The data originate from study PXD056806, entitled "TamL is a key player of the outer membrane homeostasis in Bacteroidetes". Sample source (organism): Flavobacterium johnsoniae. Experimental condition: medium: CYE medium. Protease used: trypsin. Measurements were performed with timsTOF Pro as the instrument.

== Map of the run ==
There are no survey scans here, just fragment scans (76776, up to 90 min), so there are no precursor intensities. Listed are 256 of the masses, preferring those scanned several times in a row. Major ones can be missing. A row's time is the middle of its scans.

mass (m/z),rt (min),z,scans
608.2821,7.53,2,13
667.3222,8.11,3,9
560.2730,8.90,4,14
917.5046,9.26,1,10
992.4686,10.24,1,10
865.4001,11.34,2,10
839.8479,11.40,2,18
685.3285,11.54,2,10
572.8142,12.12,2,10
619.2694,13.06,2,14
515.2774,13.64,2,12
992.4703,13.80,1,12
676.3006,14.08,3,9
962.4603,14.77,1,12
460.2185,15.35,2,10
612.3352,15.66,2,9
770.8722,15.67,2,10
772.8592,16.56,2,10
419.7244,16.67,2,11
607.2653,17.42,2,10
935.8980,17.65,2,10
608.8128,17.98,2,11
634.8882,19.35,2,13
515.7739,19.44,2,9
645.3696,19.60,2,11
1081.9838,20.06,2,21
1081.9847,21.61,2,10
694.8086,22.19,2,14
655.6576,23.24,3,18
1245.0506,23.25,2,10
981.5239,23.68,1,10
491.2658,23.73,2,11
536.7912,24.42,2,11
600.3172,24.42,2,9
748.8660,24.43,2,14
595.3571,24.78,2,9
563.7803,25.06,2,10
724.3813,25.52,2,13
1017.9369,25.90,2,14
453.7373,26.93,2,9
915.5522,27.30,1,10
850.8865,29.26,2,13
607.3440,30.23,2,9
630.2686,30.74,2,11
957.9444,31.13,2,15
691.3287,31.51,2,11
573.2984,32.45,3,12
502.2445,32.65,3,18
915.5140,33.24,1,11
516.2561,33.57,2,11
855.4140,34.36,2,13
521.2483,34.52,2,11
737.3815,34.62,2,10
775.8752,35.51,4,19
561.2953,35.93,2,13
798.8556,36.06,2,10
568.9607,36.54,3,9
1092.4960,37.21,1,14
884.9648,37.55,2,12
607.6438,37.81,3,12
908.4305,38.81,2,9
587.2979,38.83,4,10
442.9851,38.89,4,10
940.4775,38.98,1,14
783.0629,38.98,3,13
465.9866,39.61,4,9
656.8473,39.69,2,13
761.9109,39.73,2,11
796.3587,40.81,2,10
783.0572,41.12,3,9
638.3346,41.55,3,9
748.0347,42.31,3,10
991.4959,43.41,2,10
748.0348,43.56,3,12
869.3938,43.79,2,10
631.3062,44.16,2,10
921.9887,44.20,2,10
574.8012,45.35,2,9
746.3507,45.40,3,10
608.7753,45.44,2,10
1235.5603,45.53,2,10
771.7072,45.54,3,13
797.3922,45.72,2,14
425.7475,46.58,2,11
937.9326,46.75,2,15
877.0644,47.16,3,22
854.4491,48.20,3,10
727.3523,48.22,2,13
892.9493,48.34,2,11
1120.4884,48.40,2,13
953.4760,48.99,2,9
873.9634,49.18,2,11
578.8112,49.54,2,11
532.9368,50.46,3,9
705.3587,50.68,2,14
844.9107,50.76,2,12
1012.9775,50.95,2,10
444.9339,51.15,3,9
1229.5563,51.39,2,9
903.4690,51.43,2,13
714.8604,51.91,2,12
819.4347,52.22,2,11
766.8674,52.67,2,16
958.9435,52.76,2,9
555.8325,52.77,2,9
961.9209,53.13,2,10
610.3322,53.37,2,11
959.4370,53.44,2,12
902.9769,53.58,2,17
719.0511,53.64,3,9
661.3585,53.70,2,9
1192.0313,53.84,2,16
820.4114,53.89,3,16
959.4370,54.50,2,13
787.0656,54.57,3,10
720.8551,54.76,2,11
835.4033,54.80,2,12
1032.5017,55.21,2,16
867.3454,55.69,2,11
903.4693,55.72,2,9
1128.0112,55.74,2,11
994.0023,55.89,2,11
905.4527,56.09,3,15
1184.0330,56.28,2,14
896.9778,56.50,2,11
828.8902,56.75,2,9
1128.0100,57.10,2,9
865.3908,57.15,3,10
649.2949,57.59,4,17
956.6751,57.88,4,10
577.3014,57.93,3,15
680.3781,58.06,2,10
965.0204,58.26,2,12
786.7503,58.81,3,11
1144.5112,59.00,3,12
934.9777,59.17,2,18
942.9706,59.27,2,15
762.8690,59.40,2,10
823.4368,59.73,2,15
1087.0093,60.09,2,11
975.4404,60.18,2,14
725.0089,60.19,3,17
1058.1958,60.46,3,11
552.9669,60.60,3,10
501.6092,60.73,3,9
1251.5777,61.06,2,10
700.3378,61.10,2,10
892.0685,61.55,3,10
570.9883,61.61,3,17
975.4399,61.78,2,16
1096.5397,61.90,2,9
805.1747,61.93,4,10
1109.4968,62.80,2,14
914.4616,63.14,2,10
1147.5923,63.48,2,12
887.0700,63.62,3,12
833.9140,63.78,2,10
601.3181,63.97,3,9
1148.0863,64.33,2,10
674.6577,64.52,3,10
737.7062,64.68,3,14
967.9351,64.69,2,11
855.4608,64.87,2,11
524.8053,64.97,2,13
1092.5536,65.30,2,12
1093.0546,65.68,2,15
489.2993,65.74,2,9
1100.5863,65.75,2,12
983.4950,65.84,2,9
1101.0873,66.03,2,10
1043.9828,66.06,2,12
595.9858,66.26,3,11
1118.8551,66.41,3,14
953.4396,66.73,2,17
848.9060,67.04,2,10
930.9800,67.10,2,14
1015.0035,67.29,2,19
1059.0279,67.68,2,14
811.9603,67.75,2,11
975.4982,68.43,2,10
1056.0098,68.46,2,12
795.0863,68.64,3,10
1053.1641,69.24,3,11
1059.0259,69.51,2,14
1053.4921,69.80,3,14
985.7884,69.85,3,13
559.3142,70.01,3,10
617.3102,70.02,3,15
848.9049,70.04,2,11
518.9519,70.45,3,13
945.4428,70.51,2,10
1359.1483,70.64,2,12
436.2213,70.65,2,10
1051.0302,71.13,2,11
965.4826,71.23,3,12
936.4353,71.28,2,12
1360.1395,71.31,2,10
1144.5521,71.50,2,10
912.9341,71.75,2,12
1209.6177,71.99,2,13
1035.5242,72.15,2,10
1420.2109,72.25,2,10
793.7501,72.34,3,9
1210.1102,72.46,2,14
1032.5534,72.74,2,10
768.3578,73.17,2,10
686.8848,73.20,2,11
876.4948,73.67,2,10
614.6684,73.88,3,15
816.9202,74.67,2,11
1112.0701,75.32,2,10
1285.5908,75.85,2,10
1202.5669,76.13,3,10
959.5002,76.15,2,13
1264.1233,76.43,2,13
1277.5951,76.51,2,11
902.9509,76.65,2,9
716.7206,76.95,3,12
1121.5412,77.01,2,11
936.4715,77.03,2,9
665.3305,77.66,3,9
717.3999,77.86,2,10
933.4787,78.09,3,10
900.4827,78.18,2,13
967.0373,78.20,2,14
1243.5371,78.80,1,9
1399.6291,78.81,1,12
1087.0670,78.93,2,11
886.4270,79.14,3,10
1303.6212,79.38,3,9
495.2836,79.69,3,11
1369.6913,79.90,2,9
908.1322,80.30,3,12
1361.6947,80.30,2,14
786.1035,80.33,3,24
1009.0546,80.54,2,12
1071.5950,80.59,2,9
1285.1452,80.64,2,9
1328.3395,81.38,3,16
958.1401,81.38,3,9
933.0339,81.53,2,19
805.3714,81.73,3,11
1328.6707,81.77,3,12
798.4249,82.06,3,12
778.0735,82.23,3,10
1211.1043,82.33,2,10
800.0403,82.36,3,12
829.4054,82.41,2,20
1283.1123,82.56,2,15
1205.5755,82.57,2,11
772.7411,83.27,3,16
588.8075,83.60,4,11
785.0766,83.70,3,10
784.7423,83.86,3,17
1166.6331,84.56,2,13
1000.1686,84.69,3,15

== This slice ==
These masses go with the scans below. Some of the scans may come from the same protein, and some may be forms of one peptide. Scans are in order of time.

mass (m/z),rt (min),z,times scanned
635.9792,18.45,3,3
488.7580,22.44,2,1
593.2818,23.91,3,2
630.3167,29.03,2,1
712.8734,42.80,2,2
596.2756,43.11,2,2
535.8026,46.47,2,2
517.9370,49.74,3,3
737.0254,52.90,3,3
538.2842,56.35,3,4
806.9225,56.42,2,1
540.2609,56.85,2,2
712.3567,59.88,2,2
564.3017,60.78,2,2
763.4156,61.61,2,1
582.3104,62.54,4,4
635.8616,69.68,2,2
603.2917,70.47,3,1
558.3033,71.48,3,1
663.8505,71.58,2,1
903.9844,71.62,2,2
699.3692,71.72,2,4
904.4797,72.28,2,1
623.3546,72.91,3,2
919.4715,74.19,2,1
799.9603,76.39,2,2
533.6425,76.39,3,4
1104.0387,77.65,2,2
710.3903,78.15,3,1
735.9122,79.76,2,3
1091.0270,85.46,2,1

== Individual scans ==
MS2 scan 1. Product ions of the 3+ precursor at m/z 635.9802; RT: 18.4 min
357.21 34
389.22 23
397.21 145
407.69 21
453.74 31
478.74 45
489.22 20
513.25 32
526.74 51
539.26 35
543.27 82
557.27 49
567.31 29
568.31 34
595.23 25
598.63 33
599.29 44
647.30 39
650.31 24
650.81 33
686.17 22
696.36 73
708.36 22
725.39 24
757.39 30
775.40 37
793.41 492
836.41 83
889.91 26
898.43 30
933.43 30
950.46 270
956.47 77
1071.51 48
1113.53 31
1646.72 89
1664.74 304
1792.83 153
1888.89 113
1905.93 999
Peptide call: IKDYSTQNYPEYEKK
Confidence in the match: 0.99
Runners-up: nothing close
Fragment matches:
* 1905.93 = p
* 793.41 = y6
* 1664.74 = y13
* 950.46 = b8
* 1792.83 = y14
* 397.21 = y6++
* 1646.72 = y13-H2O
* 836.41 = b7
* 956.47 = y7
* 696.36 = y5
* 557.27 = b9++
* 478.74 = y7++
* 647.30 = int(PEYEK)
* 775.40 = y6-H2O
* 357.21 = b3
* 650.81 = y10++ iso1
* 1113.53 = b9
* 933.43 = b8-NH3
* 567.31 = y4
* 650.31 = y10++
* 708.36 = b6

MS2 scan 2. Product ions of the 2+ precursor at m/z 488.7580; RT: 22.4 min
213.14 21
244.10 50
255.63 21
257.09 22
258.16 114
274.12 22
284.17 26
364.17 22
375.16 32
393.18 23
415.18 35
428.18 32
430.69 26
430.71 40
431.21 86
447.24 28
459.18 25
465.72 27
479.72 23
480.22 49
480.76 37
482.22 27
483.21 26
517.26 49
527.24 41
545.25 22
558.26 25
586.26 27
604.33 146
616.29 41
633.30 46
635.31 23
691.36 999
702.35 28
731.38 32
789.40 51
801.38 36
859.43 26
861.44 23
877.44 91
Peptide call: VWSGSEALK
Confidence in the match: 0.35
Runners-up: VWSGTEAVK [0.30]
Fragment matches under the best match:
* 691.36 = y7
* 604.33 = y6
* 258.16 = a2
* 877.44 = y8
* 430.71 = y8-NH3++
* 859.43 = y8-H2O

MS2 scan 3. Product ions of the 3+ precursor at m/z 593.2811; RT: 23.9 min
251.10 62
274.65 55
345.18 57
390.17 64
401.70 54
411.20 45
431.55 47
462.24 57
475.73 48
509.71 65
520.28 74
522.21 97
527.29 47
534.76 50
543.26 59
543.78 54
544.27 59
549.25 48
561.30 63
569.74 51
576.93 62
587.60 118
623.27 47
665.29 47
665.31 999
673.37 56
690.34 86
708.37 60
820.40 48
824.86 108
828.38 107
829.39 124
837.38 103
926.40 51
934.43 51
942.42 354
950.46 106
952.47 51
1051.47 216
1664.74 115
Relative to scan 1, this peptide measures about 128.10 Da lighter. Recurring here: that scan's b6 and b8. Shifted by that mass: scan 1's y6 to 665.31 (y5 here), y7 to 828.38 (y6 here), y14 to 1664.74 (y13 here).
Peptide call: IKDYSTQNYPEYEK
Confidence in the match: 0.90
Runners-up: nothing close
Fragment matches:
* 665.31 = y5
* 942.42 = y7
* 587.60 = p-NH3+++
* 1664.74 = y13
* 828.38 = y6
* 950.46 = b8
* 690.34 = b6-H2O
* 520.28 = b4
* 390.17 = int(YPE)
* 708.37 = b6
* 475.73 = b8++

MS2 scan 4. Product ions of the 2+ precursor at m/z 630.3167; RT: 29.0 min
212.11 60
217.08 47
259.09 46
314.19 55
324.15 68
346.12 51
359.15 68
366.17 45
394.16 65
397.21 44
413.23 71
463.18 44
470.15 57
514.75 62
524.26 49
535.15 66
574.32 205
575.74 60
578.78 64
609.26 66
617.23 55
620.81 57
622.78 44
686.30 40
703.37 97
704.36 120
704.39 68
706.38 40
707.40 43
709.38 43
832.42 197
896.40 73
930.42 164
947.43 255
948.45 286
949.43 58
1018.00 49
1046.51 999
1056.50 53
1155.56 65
Peptide call: NVVDEENITAR
Confidence in the match: 0.99
Runners-up: nothing close
Fragment matches:
* 1046.51 = y9
* 947.43 = y8
* 574.32 = y5
* 832.42 = y7
* 930.42 = y8-NH3
* 703.37 = y6
* 896.40 = b8-NH3
* 514.75 = y9-H2O++
* 259.09 = int(EE)
* 686.30 = b6

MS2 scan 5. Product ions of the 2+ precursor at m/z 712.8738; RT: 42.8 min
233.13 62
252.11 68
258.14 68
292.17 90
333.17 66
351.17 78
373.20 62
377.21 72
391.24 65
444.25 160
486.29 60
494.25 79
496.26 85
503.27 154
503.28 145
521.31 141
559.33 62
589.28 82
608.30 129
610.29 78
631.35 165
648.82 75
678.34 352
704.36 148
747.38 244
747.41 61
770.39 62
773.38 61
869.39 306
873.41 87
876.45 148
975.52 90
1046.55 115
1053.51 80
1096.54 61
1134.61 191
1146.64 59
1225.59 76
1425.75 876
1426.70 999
Peptide call: YKSAVEPFLENK
Confidence in the match: 0.99
Runners-up: nothing close
Fragment matches:
* 678.34 = b6
* 631.35 = y11++
* 704.36 = p-NH3++
* 876.45 = y7
* 503.28 = y4
* 1046.55 = y9
* 292.17 = b2
* 975.52 = y8
* 747.41 = y6

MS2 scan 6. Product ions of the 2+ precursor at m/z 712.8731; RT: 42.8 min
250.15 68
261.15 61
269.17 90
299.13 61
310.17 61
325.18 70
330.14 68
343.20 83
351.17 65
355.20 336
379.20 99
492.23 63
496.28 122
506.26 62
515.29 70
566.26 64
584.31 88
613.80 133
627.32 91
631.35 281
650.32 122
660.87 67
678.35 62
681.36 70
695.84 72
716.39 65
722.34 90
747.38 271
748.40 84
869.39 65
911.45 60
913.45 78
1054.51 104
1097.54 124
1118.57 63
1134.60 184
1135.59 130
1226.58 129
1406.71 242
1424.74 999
Peptide call: YKSAVEPFLENK
Confidence in the match: 0.90
Runners-up: nothing close
Fragment matches:
* 1424.74 = p
* 631.35 = y11++
* 379.20 = b3
* 678.35 = b6
* 261.15 = y2

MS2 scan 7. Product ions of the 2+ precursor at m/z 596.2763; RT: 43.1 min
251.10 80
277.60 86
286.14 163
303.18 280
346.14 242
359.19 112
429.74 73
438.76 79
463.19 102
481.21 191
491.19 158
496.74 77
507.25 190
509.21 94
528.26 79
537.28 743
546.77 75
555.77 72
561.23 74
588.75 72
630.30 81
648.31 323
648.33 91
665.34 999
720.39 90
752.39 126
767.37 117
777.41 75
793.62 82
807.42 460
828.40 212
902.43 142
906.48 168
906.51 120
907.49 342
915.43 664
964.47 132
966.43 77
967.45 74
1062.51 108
Peptide call: EFSYQSFQR
Confidence in the match: 0.99
Runners-up: nothing close
Fragment matches:
* 665.34 = y5
* 537.28 = y4
* 915.43 = y7
* 648.31 = y5-NH3
* 303.18 = y2
* 346.14 = b3-H2O
* 828.40 = y6
* 1062.51 = y8
* 509.21 = b4-H2O
* 251.10 = int(SY)

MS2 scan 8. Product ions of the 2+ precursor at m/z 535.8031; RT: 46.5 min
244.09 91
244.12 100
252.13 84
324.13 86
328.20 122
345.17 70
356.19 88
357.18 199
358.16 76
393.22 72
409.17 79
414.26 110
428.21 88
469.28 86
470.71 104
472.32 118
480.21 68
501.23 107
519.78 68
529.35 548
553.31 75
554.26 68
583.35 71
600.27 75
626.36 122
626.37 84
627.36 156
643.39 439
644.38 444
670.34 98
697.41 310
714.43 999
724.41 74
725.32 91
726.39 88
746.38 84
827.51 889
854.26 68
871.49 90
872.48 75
Peptide call: NEIANGLLAR
Confidence in the match: 0.99
Runners-up: nothing close
Fragment matches:
* 714.43 = y7
* 827.51 = y8
* 529.35 = y5
* 643.39 = y6
* 697.41 = y7-NH3
* 357.18 = b3
* 626.36 = y6-NH3
* 472.32 = y4
* 414.26 = y8++
* 244.09 = b2
* 356.19 = int(IANG)
* 428.21 = b4

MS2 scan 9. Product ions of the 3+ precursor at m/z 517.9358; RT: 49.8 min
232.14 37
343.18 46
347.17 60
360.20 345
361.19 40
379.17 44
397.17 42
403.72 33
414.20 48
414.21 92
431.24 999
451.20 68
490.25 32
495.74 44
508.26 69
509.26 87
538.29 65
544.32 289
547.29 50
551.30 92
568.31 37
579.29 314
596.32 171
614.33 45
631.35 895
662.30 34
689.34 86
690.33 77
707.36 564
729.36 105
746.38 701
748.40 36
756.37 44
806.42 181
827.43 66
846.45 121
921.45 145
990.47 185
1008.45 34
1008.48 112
Peptide call: KMTFAQVDSIAQGR
Confidence in the match: 0.99
Runners-up: nothing close
Fragment matches:
* 431.24 = y4
* 631.35 = y6
* 746.38 = y7
* 707.36 = b6
* 360.20 = y3
* 579.29 = b5
* 544.32 = y5
* 990.47 = b9-H2O
* 806.42 = b7
* 921.45 = b8
* 1008.48 = b9
* 729.36 = y7-NH3
* 551.30 = a5
* 414.21 = y4-NH3
* 689.34 = b13++
* 690.33 = b6-NH3
* 508.26 = b4
* 451.20 = int(MTFA)
* 827.43 = y8-H2O
* 347.17 = int(FAQ)
* 414.20 = int(AQVD)
* 343.18 = b3-H2O
* 614.33 = y6-NH3
* 495.74 = b9-H2O++
* 361.19 = b3
* 232.14 = y2
* 403.72 = b7++
* 490.25 = b4-H2O

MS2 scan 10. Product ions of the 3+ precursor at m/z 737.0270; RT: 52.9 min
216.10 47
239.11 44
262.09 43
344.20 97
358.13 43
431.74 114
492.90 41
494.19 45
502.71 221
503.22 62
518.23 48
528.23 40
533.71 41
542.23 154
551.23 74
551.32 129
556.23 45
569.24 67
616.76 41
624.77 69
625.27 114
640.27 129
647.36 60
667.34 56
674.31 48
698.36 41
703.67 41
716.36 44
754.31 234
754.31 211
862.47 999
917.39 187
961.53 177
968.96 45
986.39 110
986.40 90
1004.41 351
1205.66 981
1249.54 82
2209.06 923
Peptide call: THENSANYSPFVPVDEKFK
Confidence in the match: 0.99
Runners-up: nothing close
Fragment matches:
* 862.47 = y7
* 1205.66 = y10
* 2209.06 = p
* 1004.41 = b9
* 502.71 = b9++
* 754.31 = b7
* 917.39 = b8
* 961.53 = y8
* 542.23 = b10-H2O++
* 551.32 = y4
* 640.27 = b6
* 431.74 = y7++
* 986.39 = b9-H2O
* 344.20 = int(PFV)
* 551.23 = b10++
* 624.77 = b11++
* 569.24 = b5
* 674.31 = b12++
* 494.19 = b9-NH3++
* 716.36 = int(PVDEKF)

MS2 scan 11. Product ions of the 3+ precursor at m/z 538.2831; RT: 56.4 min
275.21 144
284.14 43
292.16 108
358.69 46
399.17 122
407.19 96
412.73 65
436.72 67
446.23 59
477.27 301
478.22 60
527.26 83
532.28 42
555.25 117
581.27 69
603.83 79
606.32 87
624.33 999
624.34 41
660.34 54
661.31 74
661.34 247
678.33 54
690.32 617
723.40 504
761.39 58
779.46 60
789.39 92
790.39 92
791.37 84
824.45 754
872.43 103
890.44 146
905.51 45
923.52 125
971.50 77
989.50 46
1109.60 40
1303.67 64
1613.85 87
Peptide call: YKDPWVTVFSDKK
Confidence in the match: 0.99
Runners-up: nothing close
Fragment matches:
* 624.33 = y5
* 824.45 = y7
* 690.32 = b5
* 723.40 = y6
* 477.27 = y4
* 661.34 = y11++
* 890.44 = b7
* 275.21 = y2
* 923.52 = y8
* 399.17 = int(DPW)
* 292.16 = b2
* 872.43 = b7-H2O
* 407.19 = b3
* 789.39 = b6
* 790.39 = b6 iso1
* 606.32 = y5-H2O
* 527.26 = int(KDPW)
* 603.83 = y10++
* 971.50 = b8-H2O
* 661.31 = b11-NH3++
* 436.72 = b7-H2O++
* 412.73 = y7++
* 1303.67 = y11-H2O
* 761.39 = a6
* 989.50 = b8
* 905.51 = y8-H2O
* 284.14 = int(PW)
* 532.28 = p-H2O+++
* 1109.60 = y9

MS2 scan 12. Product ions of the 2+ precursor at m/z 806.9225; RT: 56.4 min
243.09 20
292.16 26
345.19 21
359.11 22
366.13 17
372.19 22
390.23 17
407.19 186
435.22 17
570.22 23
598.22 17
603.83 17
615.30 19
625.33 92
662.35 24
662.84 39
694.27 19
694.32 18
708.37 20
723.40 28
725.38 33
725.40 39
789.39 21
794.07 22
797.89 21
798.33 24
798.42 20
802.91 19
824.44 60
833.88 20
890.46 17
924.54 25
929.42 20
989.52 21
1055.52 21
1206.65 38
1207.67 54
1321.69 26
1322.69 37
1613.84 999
The same neutral mass as scan 11, in a different charge state and at about the same time. Shared peaks include that scan's b2, b3, b6, b8, y6, y7 and y10++.
Peptide call: YKDPWVTVFSDKK
Confidence in the match: 0.99
Runners-up: nothing close
Fragment matches:
* 407.19 = b3
* 824.44 = y7
* 1206.65 = y10
* 1322.69 = y11 iso1
* 725.38 = y12++
* 723.40 = y6
* 292.16 = b2
* 1321.69 = y11
* 789.39 = b6
* 989.52 = b8
* 798.42 = p-NH3++
* 390.23 = y3
* 603.83 = y10++

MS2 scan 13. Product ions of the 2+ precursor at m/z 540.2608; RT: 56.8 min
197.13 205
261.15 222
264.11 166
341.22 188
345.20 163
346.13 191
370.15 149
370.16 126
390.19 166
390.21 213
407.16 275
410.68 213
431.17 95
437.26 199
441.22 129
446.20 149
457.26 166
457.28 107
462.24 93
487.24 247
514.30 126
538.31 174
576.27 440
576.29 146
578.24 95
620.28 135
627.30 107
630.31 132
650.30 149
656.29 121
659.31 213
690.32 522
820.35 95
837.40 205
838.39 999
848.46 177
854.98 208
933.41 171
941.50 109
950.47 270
Peptide call: ELFNWENK
Confidence in the match: 0.99
Runners-up: nothing close
Fragment matches:
* 690.32 = b5
* 576.27 = y4
* 950.47 = y7
* 261.15 = y2
* 410.68 = y6-NH3++
* 837.40 = y6
* 933.41 = b7
* 820.35 = y6-NH3

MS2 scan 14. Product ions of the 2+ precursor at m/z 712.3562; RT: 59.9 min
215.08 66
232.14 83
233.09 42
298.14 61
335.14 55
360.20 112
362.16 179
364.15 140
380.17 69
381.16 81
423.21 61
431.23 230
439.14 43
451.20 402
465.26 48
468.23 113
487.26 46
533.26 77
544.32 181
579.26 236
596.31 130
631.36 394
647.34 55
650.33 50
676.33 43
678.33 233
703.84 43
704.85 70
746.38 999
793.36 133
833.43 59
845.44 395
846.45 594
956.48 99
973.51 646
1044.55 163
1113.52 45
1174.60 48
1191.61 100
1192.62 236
Compared with scan 9, the neutral mass is about 128.09 Da lighter. Recurring here: scan 9's y3, y4, y5, y6 and y7. Moved by the same mass: that scan's b3 to 233.09 (b2 here), b4 to 380.17 (b3 here), b5 to 451.20 (b4 here), b6 to 579.26 (b5 here), b7 to 678.33 (b6 here).
Peptide call: MTFAQVDSIAQGR
Confidence in the match: 0.99
Runners-up: nothing close
Fragment matches:
* 746.38 = y7
* 973.51 = y9
* 451.20 = b4
* 845.44 = y8
* 631.36 = y6
* 579.26 = b5
* 678.33 = b6
* 431.23 = y4
* 544.32 = y5
* 362.16 = b3-H2O
* 1044.55 = y10
* 793.36 = b7
* 596.31 = y11++
* 360.20 = y3
* 1191.61 = y11
* 956.48 = y9-NH3
* 380.17 = b3
* 215.08 = b2-H2O
* 423.21 = a4
* 650.33 = a6
* 1174.60 = y11-NH3
* 487.26 = y9++
* 703.84 = p-NH3++
* 233.09 = b2

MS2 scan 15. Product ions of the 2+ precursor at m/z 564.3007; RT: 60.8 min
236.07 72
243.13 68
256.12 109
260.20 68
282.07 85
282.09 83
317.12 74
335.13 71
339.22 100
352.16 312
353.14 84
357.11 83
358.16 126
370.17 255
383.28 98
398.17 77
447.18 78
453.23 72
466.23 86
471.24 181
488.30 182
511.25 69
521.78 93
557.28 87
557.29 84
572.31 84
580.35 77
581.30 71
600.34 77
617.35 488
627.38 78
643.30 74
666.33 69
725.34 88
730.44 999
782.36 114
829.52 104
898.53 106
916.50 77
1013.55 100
Peptide call: NDS[-18.0106]VIELDLK
Confidence in the match: 0.75
Runners-up: ND[-18.0106]SVIELDLK [0.10]
Fragment matches under the best match:
* 730.44 = y6
* 617.35 = y5
* 370.17 = a4
* 488.30 = y4
* 471.24 = int(IELD)
* 358.16 = int(ELD)
* 898.53 = y8
* 1013.55 = y9
* 282.07 = b3-NH3
* 398.17 = b4
* 511.25 = b5
* 260.20 = y2

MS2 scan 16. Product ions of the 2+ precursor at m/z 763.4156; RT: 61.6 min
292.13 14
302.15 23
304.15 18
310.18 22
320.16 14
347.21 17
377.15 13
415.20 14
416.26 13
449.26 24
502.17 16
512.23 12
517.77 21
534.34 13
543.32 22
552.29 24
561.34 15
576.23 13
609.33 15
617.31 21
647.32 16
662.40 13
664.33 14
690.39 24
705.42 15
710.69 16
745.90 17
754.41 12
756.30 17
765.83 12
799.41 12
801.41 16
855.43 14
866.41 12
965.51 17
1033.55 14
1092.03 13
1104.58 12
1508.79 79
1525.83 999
Peptide call: KAFTLEGVEQIYK
Confidence in the match: 0.55
Runners-up: nothing close
Fragment matches:
* 1525.83 = p
* 690.39 = b6
* 552.29 = b10++
* 543.32 = b5-H2O
* 310.18 = y2
* 347.21 = b3
* 965.51 = y8
* 561.34 = b5
* 754.41 = p-H2O++

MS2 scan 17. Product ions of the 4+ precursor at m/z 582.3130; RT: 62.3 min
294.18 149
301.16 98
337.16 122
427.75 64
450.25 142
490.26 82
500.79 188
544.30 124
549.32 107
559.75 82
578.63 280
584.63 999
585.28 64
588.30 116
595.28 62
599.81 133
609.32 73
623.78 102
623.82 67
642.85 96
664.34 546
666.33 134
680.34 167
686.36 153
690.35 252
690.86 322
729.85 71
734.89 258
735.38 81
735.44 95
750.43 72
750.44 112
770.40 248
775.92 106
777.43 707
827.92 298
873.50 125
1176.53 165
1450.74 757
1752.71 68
Peptide call: AQHLVDIVAYEDVYHNAIKK
Confidence in the match: 0.90
Runners-up: nothing close
Fragment matches:
* 1450.74 = y12
* 777.43 = b7
* 664.34 = b6
* 690.86 = y11++ iso1
* 690.35 = y11++
* 450.25 = b4
* 599.81 = y10-H2O++
* 873.50 = y7
* 544.30 = y9++
* 337.16 = b3
* 549.32 = b5

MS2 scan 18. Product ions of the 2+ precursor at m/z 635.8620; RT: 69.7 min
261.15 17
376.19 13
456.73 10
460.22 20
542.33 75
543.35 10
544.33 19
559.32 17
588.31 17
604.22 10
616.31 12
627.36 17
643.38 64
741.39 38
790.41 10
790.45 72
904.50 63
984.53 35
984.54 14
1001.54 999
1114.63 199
Peptide call: GVLPNFTPLANK
Confidence in the match: 0.99
Runners-up: nothing close
Fragment matches:
* 1001.54 = y9
* 1114.63 = y10
* 542.33 = y5
* 790.45 = y7
* 643.38 = y6
* 904.50 = y8
* 984.53 = y9-NH3
* 460.22 = int(PNFT)
* 261.15 = y2

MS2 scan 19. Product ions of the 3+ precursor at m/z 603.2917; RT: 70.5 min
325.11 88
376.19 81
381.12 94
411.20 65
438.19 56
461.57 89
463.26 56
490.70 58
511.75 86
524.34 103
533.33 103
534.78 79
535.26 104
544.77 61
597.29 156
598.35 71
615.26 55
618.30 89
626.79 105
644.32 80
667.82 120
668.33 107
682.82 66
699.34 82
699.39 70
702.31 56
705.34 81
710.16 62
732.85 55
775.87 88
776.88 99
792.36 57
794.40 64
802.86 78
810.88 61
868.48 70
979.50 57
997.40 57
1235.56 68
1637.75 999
Peptide call: GLSSEVM[+15.9949]FFKDFQEK
Confidence in the match: 0.90
Runners-up: nothing close
Fragment matches:
* 1637.75 = y13
* 597.29 = p-H2O+++
* 667.82 = y10++
* 618.30 = y9++
* 775.87 = y12++
* 1235.56 = y9
* 794.40 = y6
* 544.77 = y8++
* 810.88 = y13-NH3++
* 702.31 = b7-H2O

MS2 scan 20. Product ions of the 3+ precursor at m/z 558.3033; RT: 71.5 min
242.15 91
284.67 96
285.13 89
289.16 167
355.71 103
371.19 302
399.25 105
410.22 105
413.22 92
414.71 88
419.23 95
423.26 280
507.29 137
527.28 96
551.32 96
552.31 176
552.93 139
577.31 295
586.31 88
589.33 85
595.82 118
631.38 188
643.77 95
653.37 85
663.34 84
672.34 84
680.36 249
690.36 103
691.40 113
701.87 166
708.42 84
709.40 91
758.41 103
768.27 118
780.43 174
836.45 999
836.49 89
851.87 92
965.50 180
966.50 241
Peptide call: FKAFTLEGVEQIYK
Confidence in the match: 0.90
Runners-up: nothing close
Fragment matches:
* 836.45 = y7
* 577.31 = b5-H2O
* 423.26 = y3
* 680.36 = y5
* 965.50 = y8
* 289.16 = b5-H2O++
* 410.22 = b7-H2O++
* 690.36 = y12-H2O++
* 551.32 = y4
* 419.23 = b7++
* 242.15 = int(QI)
* 663.34 = y5-NH3
* 708.42 = b6

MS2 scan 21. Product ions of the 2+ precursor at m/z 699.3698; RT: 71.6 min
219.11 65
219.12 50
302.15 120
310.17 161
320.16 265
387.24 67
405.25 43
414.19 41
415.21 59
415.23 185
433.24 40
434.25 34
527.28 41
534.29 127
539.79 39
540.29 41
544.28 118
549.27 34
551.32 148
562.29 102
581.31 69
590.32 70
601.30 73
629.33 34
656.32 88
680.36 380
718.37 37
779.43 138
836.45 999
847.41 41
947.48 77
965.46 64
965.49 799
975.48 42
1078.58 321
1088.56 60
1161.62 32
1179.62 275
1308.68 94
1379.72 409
Relative to scan 20, this peptide measures about 275.16 Da lighter. Shared peaks include that scan's y4, y5, y7 and y8.
Peptide call: AFTLEGVEQIYK
Confidence in the match: 0.99
Runners-up: nothing close
Fragment matches:
* 836.45 = y7
* 965.49 = y8
* 680.36 = y5
* 1078.58 = y9
* 1179.62 = y10
* 320.16 = b3
* 415.23 = b4-H2O
* 310.17 = y2
* 551.32 = y4
* 779.43 = y6
* 534.29 = y4-NH3
* 302.15 = b3-H2O
* 544.28 = b5-H2O
* 562.29 = b5
* 1308.68 = y11-H2O
* 947.48 = y8-H2O
* 601.30 = b6-H2O
* 590.32 = y10++
* 581.31 = y10-H2O++
* 219.11 = b2
* 1088.56 = b10
* 405.25 = y3-H2O
* 975.48 = b9
* 540.29 = y9++ iso1
* 847.41 = b8
* 414.19 = int(GVEQ)
* 433.24 = b4
* 539.79 = y9++
* 718.37 = b7
* 1161.62 = y10-H2O

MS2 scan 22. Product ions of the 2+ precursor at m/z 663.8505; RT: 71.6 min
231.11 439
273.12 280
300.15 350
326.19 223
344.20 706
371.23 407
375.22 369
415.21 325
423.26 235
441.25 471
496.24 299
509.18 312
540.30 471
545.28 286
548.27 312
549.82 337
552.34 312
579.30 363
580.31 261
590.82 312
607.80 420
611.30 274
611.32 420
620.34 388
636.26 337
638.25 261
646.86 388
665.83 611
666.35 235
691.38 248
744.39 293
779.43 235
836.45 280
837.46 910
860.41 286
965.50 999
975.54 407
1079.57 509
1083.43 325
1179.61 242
Compared with scan 21, the neutral mass is about 71.04 Da lighter. Shared peaks include scan 21's y6, y7 and y8.
Peptide call: FTLEGVEQIYK
Confidence in the match: 0.99
Runners-up: nothing close
Fragment matches:
* 965.50 = y8
* 344.20 = b3-H2O
* 231.11 = b2-H2O
* 548.27 = b5
* 836.45 = y7
* 423.26 = y3
* 779.43 = y6

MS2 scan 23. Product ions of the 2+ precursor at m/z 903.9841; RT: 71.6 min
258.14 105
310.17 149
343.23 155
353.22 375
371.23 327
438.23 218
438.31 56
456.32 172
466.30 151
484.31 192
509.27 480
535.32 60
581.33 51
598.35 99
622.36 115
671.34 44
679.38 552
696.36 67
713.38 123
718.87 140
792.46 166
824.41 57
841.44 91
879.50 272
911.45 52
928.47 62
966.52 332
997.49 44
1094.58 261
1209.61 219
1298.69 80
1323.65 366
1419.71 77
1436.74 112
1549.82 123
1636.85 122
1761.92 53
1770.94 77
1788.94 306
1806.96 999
Peptide call: GISILNDQSSLGLAQYK
Confidence in the match: 0.99
Runners-up: nothing close
Fragment matches:
* 1806.96 = p
* 679.38 = y6
* 509.27 = y4
* 353.22 = b4-H2O
* 1323.65 = y12
* 966.52 = y9
* 371.23 = b4
* 879.50 = y8
* 1094.58 = y10
* 1209.61 = y11
* 438.23 = y3
* 484.31 = b5
* 456.32 = a5
* 792.46 = y7
* 466.30 = b5-H2O
* 310.17 = y2
* 718.87 = y13++
* 713.38 = b7
* 1549.82 = y14
* 1636.85 = y15
* 622.36 = y5
* 1436.74 = y13
* 258.14 = b3
* 598.35 = b6
* 841.44 = b8
* 1298.69 = b13
* 1419.71 = y13-NH3
* 696.36 = b7-NH3
* 928.47 = b9
* 824.41 = b8-NH3
* 911.45 = b9-NH3
* 581.33 = b6-NH3
* 997.49 = b10-H2O

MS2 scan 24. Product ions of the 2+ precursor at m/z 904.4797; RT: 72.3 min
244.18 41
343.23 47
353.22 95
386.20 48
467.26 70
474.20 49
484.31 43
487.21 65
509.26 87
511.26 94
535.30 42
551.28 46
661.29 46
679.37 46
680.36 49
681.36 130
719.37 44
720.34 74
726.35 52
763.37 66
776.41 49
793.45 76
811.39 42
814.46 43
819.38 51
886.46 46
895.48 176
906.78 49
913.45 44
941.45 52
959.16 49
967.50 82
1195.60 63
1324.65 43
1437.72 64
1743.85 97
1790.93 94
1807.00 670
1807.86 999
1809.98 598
Peptide call: GISILNDQSSLGLAQ[+0.9840]YK
Confidence in the match: 0.50
Runners-up: nothing close
Fragment matches:
* 895.48 = p-H2O++
* 353.22 = b4-H2O
* 967.50 = y9
* 793.45 = y7
* 1437.72 = y13
* 776.41 = y7-NH3
* 680.36 = y6
* 719.37 = y13++
* 484.31 = b5
* 1324.65 = y12

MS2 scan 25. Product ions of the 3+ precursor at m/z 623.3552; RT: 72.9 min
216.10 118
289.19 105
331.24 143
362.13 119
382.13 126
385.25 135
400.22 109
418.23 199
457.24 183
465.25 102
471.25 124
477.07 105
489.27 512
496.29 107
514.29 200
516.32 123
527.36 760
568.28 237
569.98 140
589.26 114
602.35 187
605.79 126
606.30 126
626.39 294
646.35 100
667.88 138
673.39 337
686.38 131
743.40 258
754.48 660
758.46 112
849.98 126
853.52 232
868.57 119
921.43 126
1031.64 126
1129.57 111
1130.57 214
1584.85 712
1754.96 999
Peptide call: IGLVDKIGGLNDAIAEAAK
Confidence in the match: 0.99
Runners-up: nothing close
Fragment matches:
* 1754.96 = y18
* 1584.85 = y16
* 489.27 = y5
* 673.39 = y7
* 626.39 = b6
* 743.40 = y15++
* 853.52 = b9
* 418.23 = y4
* 602.35 = y6
* 471.25 = y5-H2O
* 1129.57 = y12
* 400.22 = y4-H2O
* 289.19 = y3

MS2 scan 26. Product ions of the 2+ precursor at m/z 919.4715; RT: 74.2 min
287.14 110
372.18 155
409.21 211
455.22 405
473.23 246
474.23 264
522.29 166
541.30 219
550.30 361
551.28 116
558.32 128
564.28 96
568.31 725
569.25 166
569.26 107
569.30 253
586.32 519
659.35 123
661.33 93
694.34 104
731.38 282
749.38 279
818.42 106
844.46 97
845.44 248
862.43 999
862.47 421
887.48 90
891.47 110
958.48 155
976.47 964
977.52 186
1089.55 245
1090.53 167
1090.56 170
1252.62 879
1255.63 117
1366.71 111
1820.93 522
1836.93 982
Peptide call: SVANTIYLNPAGDLDFK
Confidence in the match: 0.99
Runners-up: nothing close
Fragment matches:
* 862.43 = y8
* 976.47 = y9
* 1252.62 = y11
* 568.31 = b6-H2O
* 586.32 = b6
* 862.47 = b8
* 455.22 = b5-H2O
* 731.38 = b7-H2O
* 749.38 = b7
* 569.30 = b6-NH3
* 845.44 = b8-NH3
* 473.23 = b5
* 1089.55 = y10
* 409.21 = y3
* 522.29 = y4
* 958.48 = b9-H2O
* 372.18 = b4
* 558.32 = a6
* 287.14 = int(ANT)
* 694.34 = y6
* 844.46 = b8-H2O

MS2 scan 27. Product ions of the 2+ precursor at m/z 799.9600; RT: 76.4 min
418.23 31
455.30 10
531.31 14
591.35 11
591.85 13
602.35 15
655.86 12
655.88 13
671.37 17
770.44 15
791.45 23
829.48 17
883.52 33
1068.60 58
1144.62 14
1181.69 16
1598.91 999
Peptide call: KGVGLTDVINAIEAAK
Confidence in the match: 0.99
Runners-up: nothing close
Fragment matches:
* 1598.91 = p
* 1068.60 = b11
* 883.52 = b9
* 418.23 = y4
* 791.45 = p-NH3++
* 829.48 = y8
* 671.37 = b7
* 1181.69 = b12
* 602.35 = y6
* 770.44 = b8
* 1144.62 = y11
* 531.31 = y5
* 655.88 = b13++
* 591.85 = b12++ iso1
* 591.35 = b12++
* 455.30 = b5

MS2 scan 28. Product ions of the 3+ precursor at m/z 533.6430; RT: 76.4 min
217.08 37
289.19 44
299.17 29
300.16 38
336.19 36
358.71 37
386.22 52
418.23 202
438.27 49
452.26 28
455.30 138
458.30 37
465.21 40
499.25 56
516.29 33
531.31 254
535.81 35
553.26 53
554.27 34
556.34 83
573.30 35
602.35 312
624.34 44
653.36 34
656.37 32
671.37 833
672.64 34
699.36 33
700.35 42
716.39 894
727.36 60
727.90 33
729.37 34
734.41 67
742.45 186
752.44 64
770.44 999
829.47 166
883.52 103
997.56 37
The same neutral mass as scan 27, in a different charge state and at about the same time. Recurring here: that scan's b5, b7, b8, b9, y4, y5, y6 and y8.
Peptide call: KGVGLTDVINAIEAAK
Confidence in the match: 0.99
Runners-up: nothing close
Fragment matches:
* 770.44 = b8
* 716.39 = y7
* 671.37 = b7
* 602.35 = y6
* 531.31 = y5
* 418.23 = y4
* 742.45 = a8
* 829.47 = y8
* 455.30 = b5
* 883.52 = b9
* 556.34 = b6
* 752.44 = b8-H2O
* 438.27 = b5-NH3
* 289.19 = y3
* 997.56 = b10
* 217.08 = int(TD)
* 336.19 = b7++
* 653.36 = b7-H2O
* 699.36 = y7-NH3
* 299.17 = int(INA)

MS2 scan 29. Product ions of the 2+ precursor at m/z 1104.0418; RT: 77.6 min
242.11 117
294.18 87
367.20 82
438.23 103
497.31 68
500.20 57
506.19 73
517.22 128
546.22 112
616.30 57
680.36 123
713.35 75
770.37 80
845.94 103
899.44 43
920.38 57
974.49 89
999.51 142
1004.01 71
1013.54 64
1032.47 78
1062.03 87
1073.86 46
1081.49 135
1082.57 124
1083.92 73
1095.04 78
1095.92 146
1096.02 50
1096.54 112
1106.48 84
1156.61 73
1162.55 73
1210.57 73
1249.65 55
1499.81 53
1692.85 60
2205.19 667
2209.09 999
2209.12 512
Peptide call: TTEGQPVGQFYGYVTDGLFK
Confidence in the match: 0.90
Runners-up: nothing close
Fragment matches:
* 999.51 = y9
* 517.22 = b5
* 680.36 = y6
* 845.94 = y15++
* 294.18 = y2
* 770.37 = b8
* 1095.04 = p-H2O++
* 713.35 = b7
* 500.20 = b5-NH3

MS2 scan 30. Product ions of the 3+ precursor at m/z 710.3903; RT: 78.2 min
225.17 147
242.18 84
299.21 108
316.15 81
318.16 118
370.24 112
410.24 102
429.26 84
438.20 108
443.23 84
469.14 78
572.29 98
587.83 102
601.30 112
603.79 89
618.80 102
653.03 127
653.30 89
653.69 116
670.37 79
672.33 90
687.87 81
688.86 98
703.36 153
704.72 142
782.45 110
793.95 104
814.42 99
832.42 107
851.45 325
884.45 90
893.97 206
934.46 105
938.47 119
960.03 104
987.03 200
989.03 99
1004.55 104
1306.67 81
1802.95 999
Peptide call: GVGLTDVINAIEAAKTDSNIK
Confidence in the match: 0.90
Runners-up: nothing close
Fragment matches:
* 1802.95 = y17
* 851.45 = y16++
* 987.03 = y19++
* 793.95 = y15++
* 410.24 = b5-H2O
* 316.15 = int(TDV)
* 687.87 = y13++

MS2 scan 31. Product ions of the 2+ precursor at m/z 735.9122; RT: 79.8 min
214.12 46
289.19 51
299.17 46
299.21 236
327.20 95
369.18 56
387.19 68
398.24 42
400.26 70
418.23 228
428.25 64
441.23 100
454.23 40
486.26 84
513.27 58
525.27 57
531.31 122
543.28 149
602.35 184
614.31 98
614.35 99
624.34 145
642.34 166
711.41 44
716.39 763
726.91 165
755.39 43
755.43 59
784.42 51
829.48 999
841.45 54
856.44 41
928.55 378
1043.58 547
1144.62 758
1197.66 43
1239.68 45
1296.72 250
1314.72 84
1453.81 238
Compared with scan 27, the neutral mass is about 128.10 Da lighter. Recurring here: that scan's y4, y5, y6, y8 and y11. Shifted by that mass: that scan's b5 to 327.20 (b4 here), b7 to 543.28 (b6 here), b8 to 642.34 (b7 here), b9 to 755.43 (b8 here).
Peptide call: GVGLTDVINAIEAAK
Confidence in the match: 0.99
Runners-up: nothing close
Fragment matches:
* 829.48 = y8
* 716.39 = y7
* 1144.62 = y11
* 1043.58 = y10
* 928.55 = y9
* 1296.72 = y13-H2O
* 299.21 = a4
* 418.23 = y4
* 602.35 = y6
* 642.34 = b7
* 726.91 = p-H2O++
* 543.28 = b6
* 624.34 = b7-H2O
* 531.31 = y5
* 614.35 = a7
* 327.20 = b4
* 1314.72 = y13
* 400.26 = a5
* 387.19 = int(GLTD)
* 428.25 = b5
* 755.43 = b8
* 525.27 = b6-H2O
* 289.19 = y3
* 299.17 = int(INA)
* 214.12 = b3
* 1239.68 = y12-H2O
* 398.24 = int(VINA)

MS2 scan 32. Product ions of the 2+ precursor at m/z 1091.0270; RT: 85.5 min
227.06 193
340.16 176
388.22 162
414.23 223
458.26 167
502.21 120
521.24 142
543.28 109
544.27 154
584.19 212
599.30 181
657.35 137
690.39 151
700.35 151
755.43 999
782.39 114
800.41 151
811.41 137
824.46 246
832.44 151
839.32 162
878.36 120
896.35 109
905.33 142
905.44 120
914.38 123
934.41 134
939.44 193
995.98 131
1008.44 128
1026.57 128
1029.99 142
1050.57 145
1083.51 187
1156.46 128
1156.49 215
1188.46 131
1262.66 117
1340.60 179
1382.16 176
Peptide call: SVNILDLSALDQFFNNEQN
Confidence in the match: 0.60
Runners-up: nothing close
Fragment matches:
* 755.43 = b7
* 824.46 = b8-H2O
* 414.23 = b4
* 1026.57 = b10

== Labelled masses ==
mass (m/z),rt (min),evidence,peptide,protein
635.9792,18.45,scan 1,IKDYSTQNYPEYEKK,Protease-4 (A0A1M5G010)
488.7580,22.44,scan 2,VWSGSEALK (only a guess),-
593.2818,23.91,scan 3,IKDYSTQNYPEYEK,Protease-4 (A0A1M5G010)
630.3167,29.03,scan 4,NVVDEENITAR,Response regulator receiver protein (A5FDF8)
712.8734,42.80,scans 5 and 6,YKSAVEPFLENK,Protease-4 (A0A1M5G010)
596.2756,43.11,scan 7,EFSYQSFQR,Response regulator receiver protein (A5FDF8)
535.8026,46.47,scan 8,NEIANGLLAR,Protease-4 (A0A1M5G010)
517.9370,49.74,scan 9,KMTFAQVDSIAQGR,Protease-4 (A0A1M5G010)
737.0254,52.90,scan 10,THENSANYSPFVPVDEKFK,Protease-4 (A0A1M5G010)
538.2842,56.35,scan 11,YKDPWVTVFSDKK,Protease-4 (A0A1M5G010)
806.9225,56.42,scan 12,YKDPWVTVFSDKK,Protease-4 (A0A1M5G010)
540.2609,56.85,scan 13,ELFNWENK,Response regulator receiver protein (A5FDF8)
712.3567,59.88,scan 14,MTFAQVDSIAQGR,Protease-4 (A0A1M5G010)
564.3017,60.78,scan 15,NDS[-18.0106]VIELDLK (site uncertain),Protease-4 (A0A1M5G010)
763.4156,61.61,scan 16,KAFTLEGVEQIYK (uncertain),"Protease-4 (A0A1M5G010), if the peptide is right"
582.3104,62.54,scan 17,AQHLVDIVAYEDVYHNAIKK,Protease-4 (A0A1M5G010)
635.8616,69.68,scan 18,GVLPNFTPLANK,Protease-4 (A0A1M5G010)
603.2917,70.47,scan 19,GLSSEVM[+15.9949]FFKDFQEK,Protease-4 (A0A1M5G010)
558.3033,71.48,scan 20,FKAFTLEGVEQIYK,Protease-4 (A0A1M5G010)
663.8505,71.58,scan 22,FTLEGVEQIYK,Protease-4 (A0A1M5G010)
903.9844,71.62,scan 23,GISILNDQSSLGLAQYK,Protease-4 (A0A1M5G010)
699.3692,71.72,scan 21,AFTLEGVEQIYK,Protease-4 (A0A1M5G010)
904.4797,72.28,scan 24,GISILNDQSSLGLAQ[+0.9840]YK (only a guess),"Protease-4 (A0A1M5G010), if the peptide is right"
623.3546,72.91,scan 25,IGLVDKIGGLNDAIAEAAK,Protease-4 (A0A1M5G010)
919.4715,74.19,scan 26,SVANTIYLNPAGDLDFK,Protease-4 (A0A1M5G010)
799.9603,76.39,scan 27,KGVGLTDVINAIEAAK,Protease-4 (A0A1M5G010)
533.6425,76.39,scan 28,KGVGLTDVINAIEAAK,Protease-4 (A0A1M5G010)
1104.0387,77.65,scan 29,TTEGQPVGQFYGYVTDGLFK,"TonB-linked outer membrane protein, SusC/RagA family (A0A1M5VEM4)"
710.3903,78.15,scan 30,GVGLTDVINAIEAAKTDSNIK,Protease-4 (A0A1M5G010)
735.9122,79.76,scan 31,GVGLTDVINAIEAAK,Protease-4 (A0A1M5G010)
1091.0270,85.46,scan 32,SVNILDLSALDQFFNNEQN (uncertain),"DNA segregation ATPase FtsK/SpoIIIE, S-DNA-T family (A0A1M5Q2U8), if the peptide is right"

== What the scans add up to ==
- Scans 1, 3, 5, 6, 8, 9, 10, 11, 12, 14, 15, 17, 18, 19, 20, 21, 22, 23, 25, 26, 27, 28, 30 and 31: 21 peptides of Protease-4 (SAMN05444388_101194, A0A1M5G010). These scans cover residues 42-51, 61-111, 143-174, 187-198, 234-243, 250-269, 411-422, 432-462, 473-486, 496-514 and 518-532 of its 585 residues. Scans 16 and 24 may belong here too.
- Scans 4, 7 and 13: 3 peptides of Response regulator receiver protein (Fjoh_3751, A5FDF8). These scans cover residues 26-33, 98-106 and 113-123 of its 150 residues.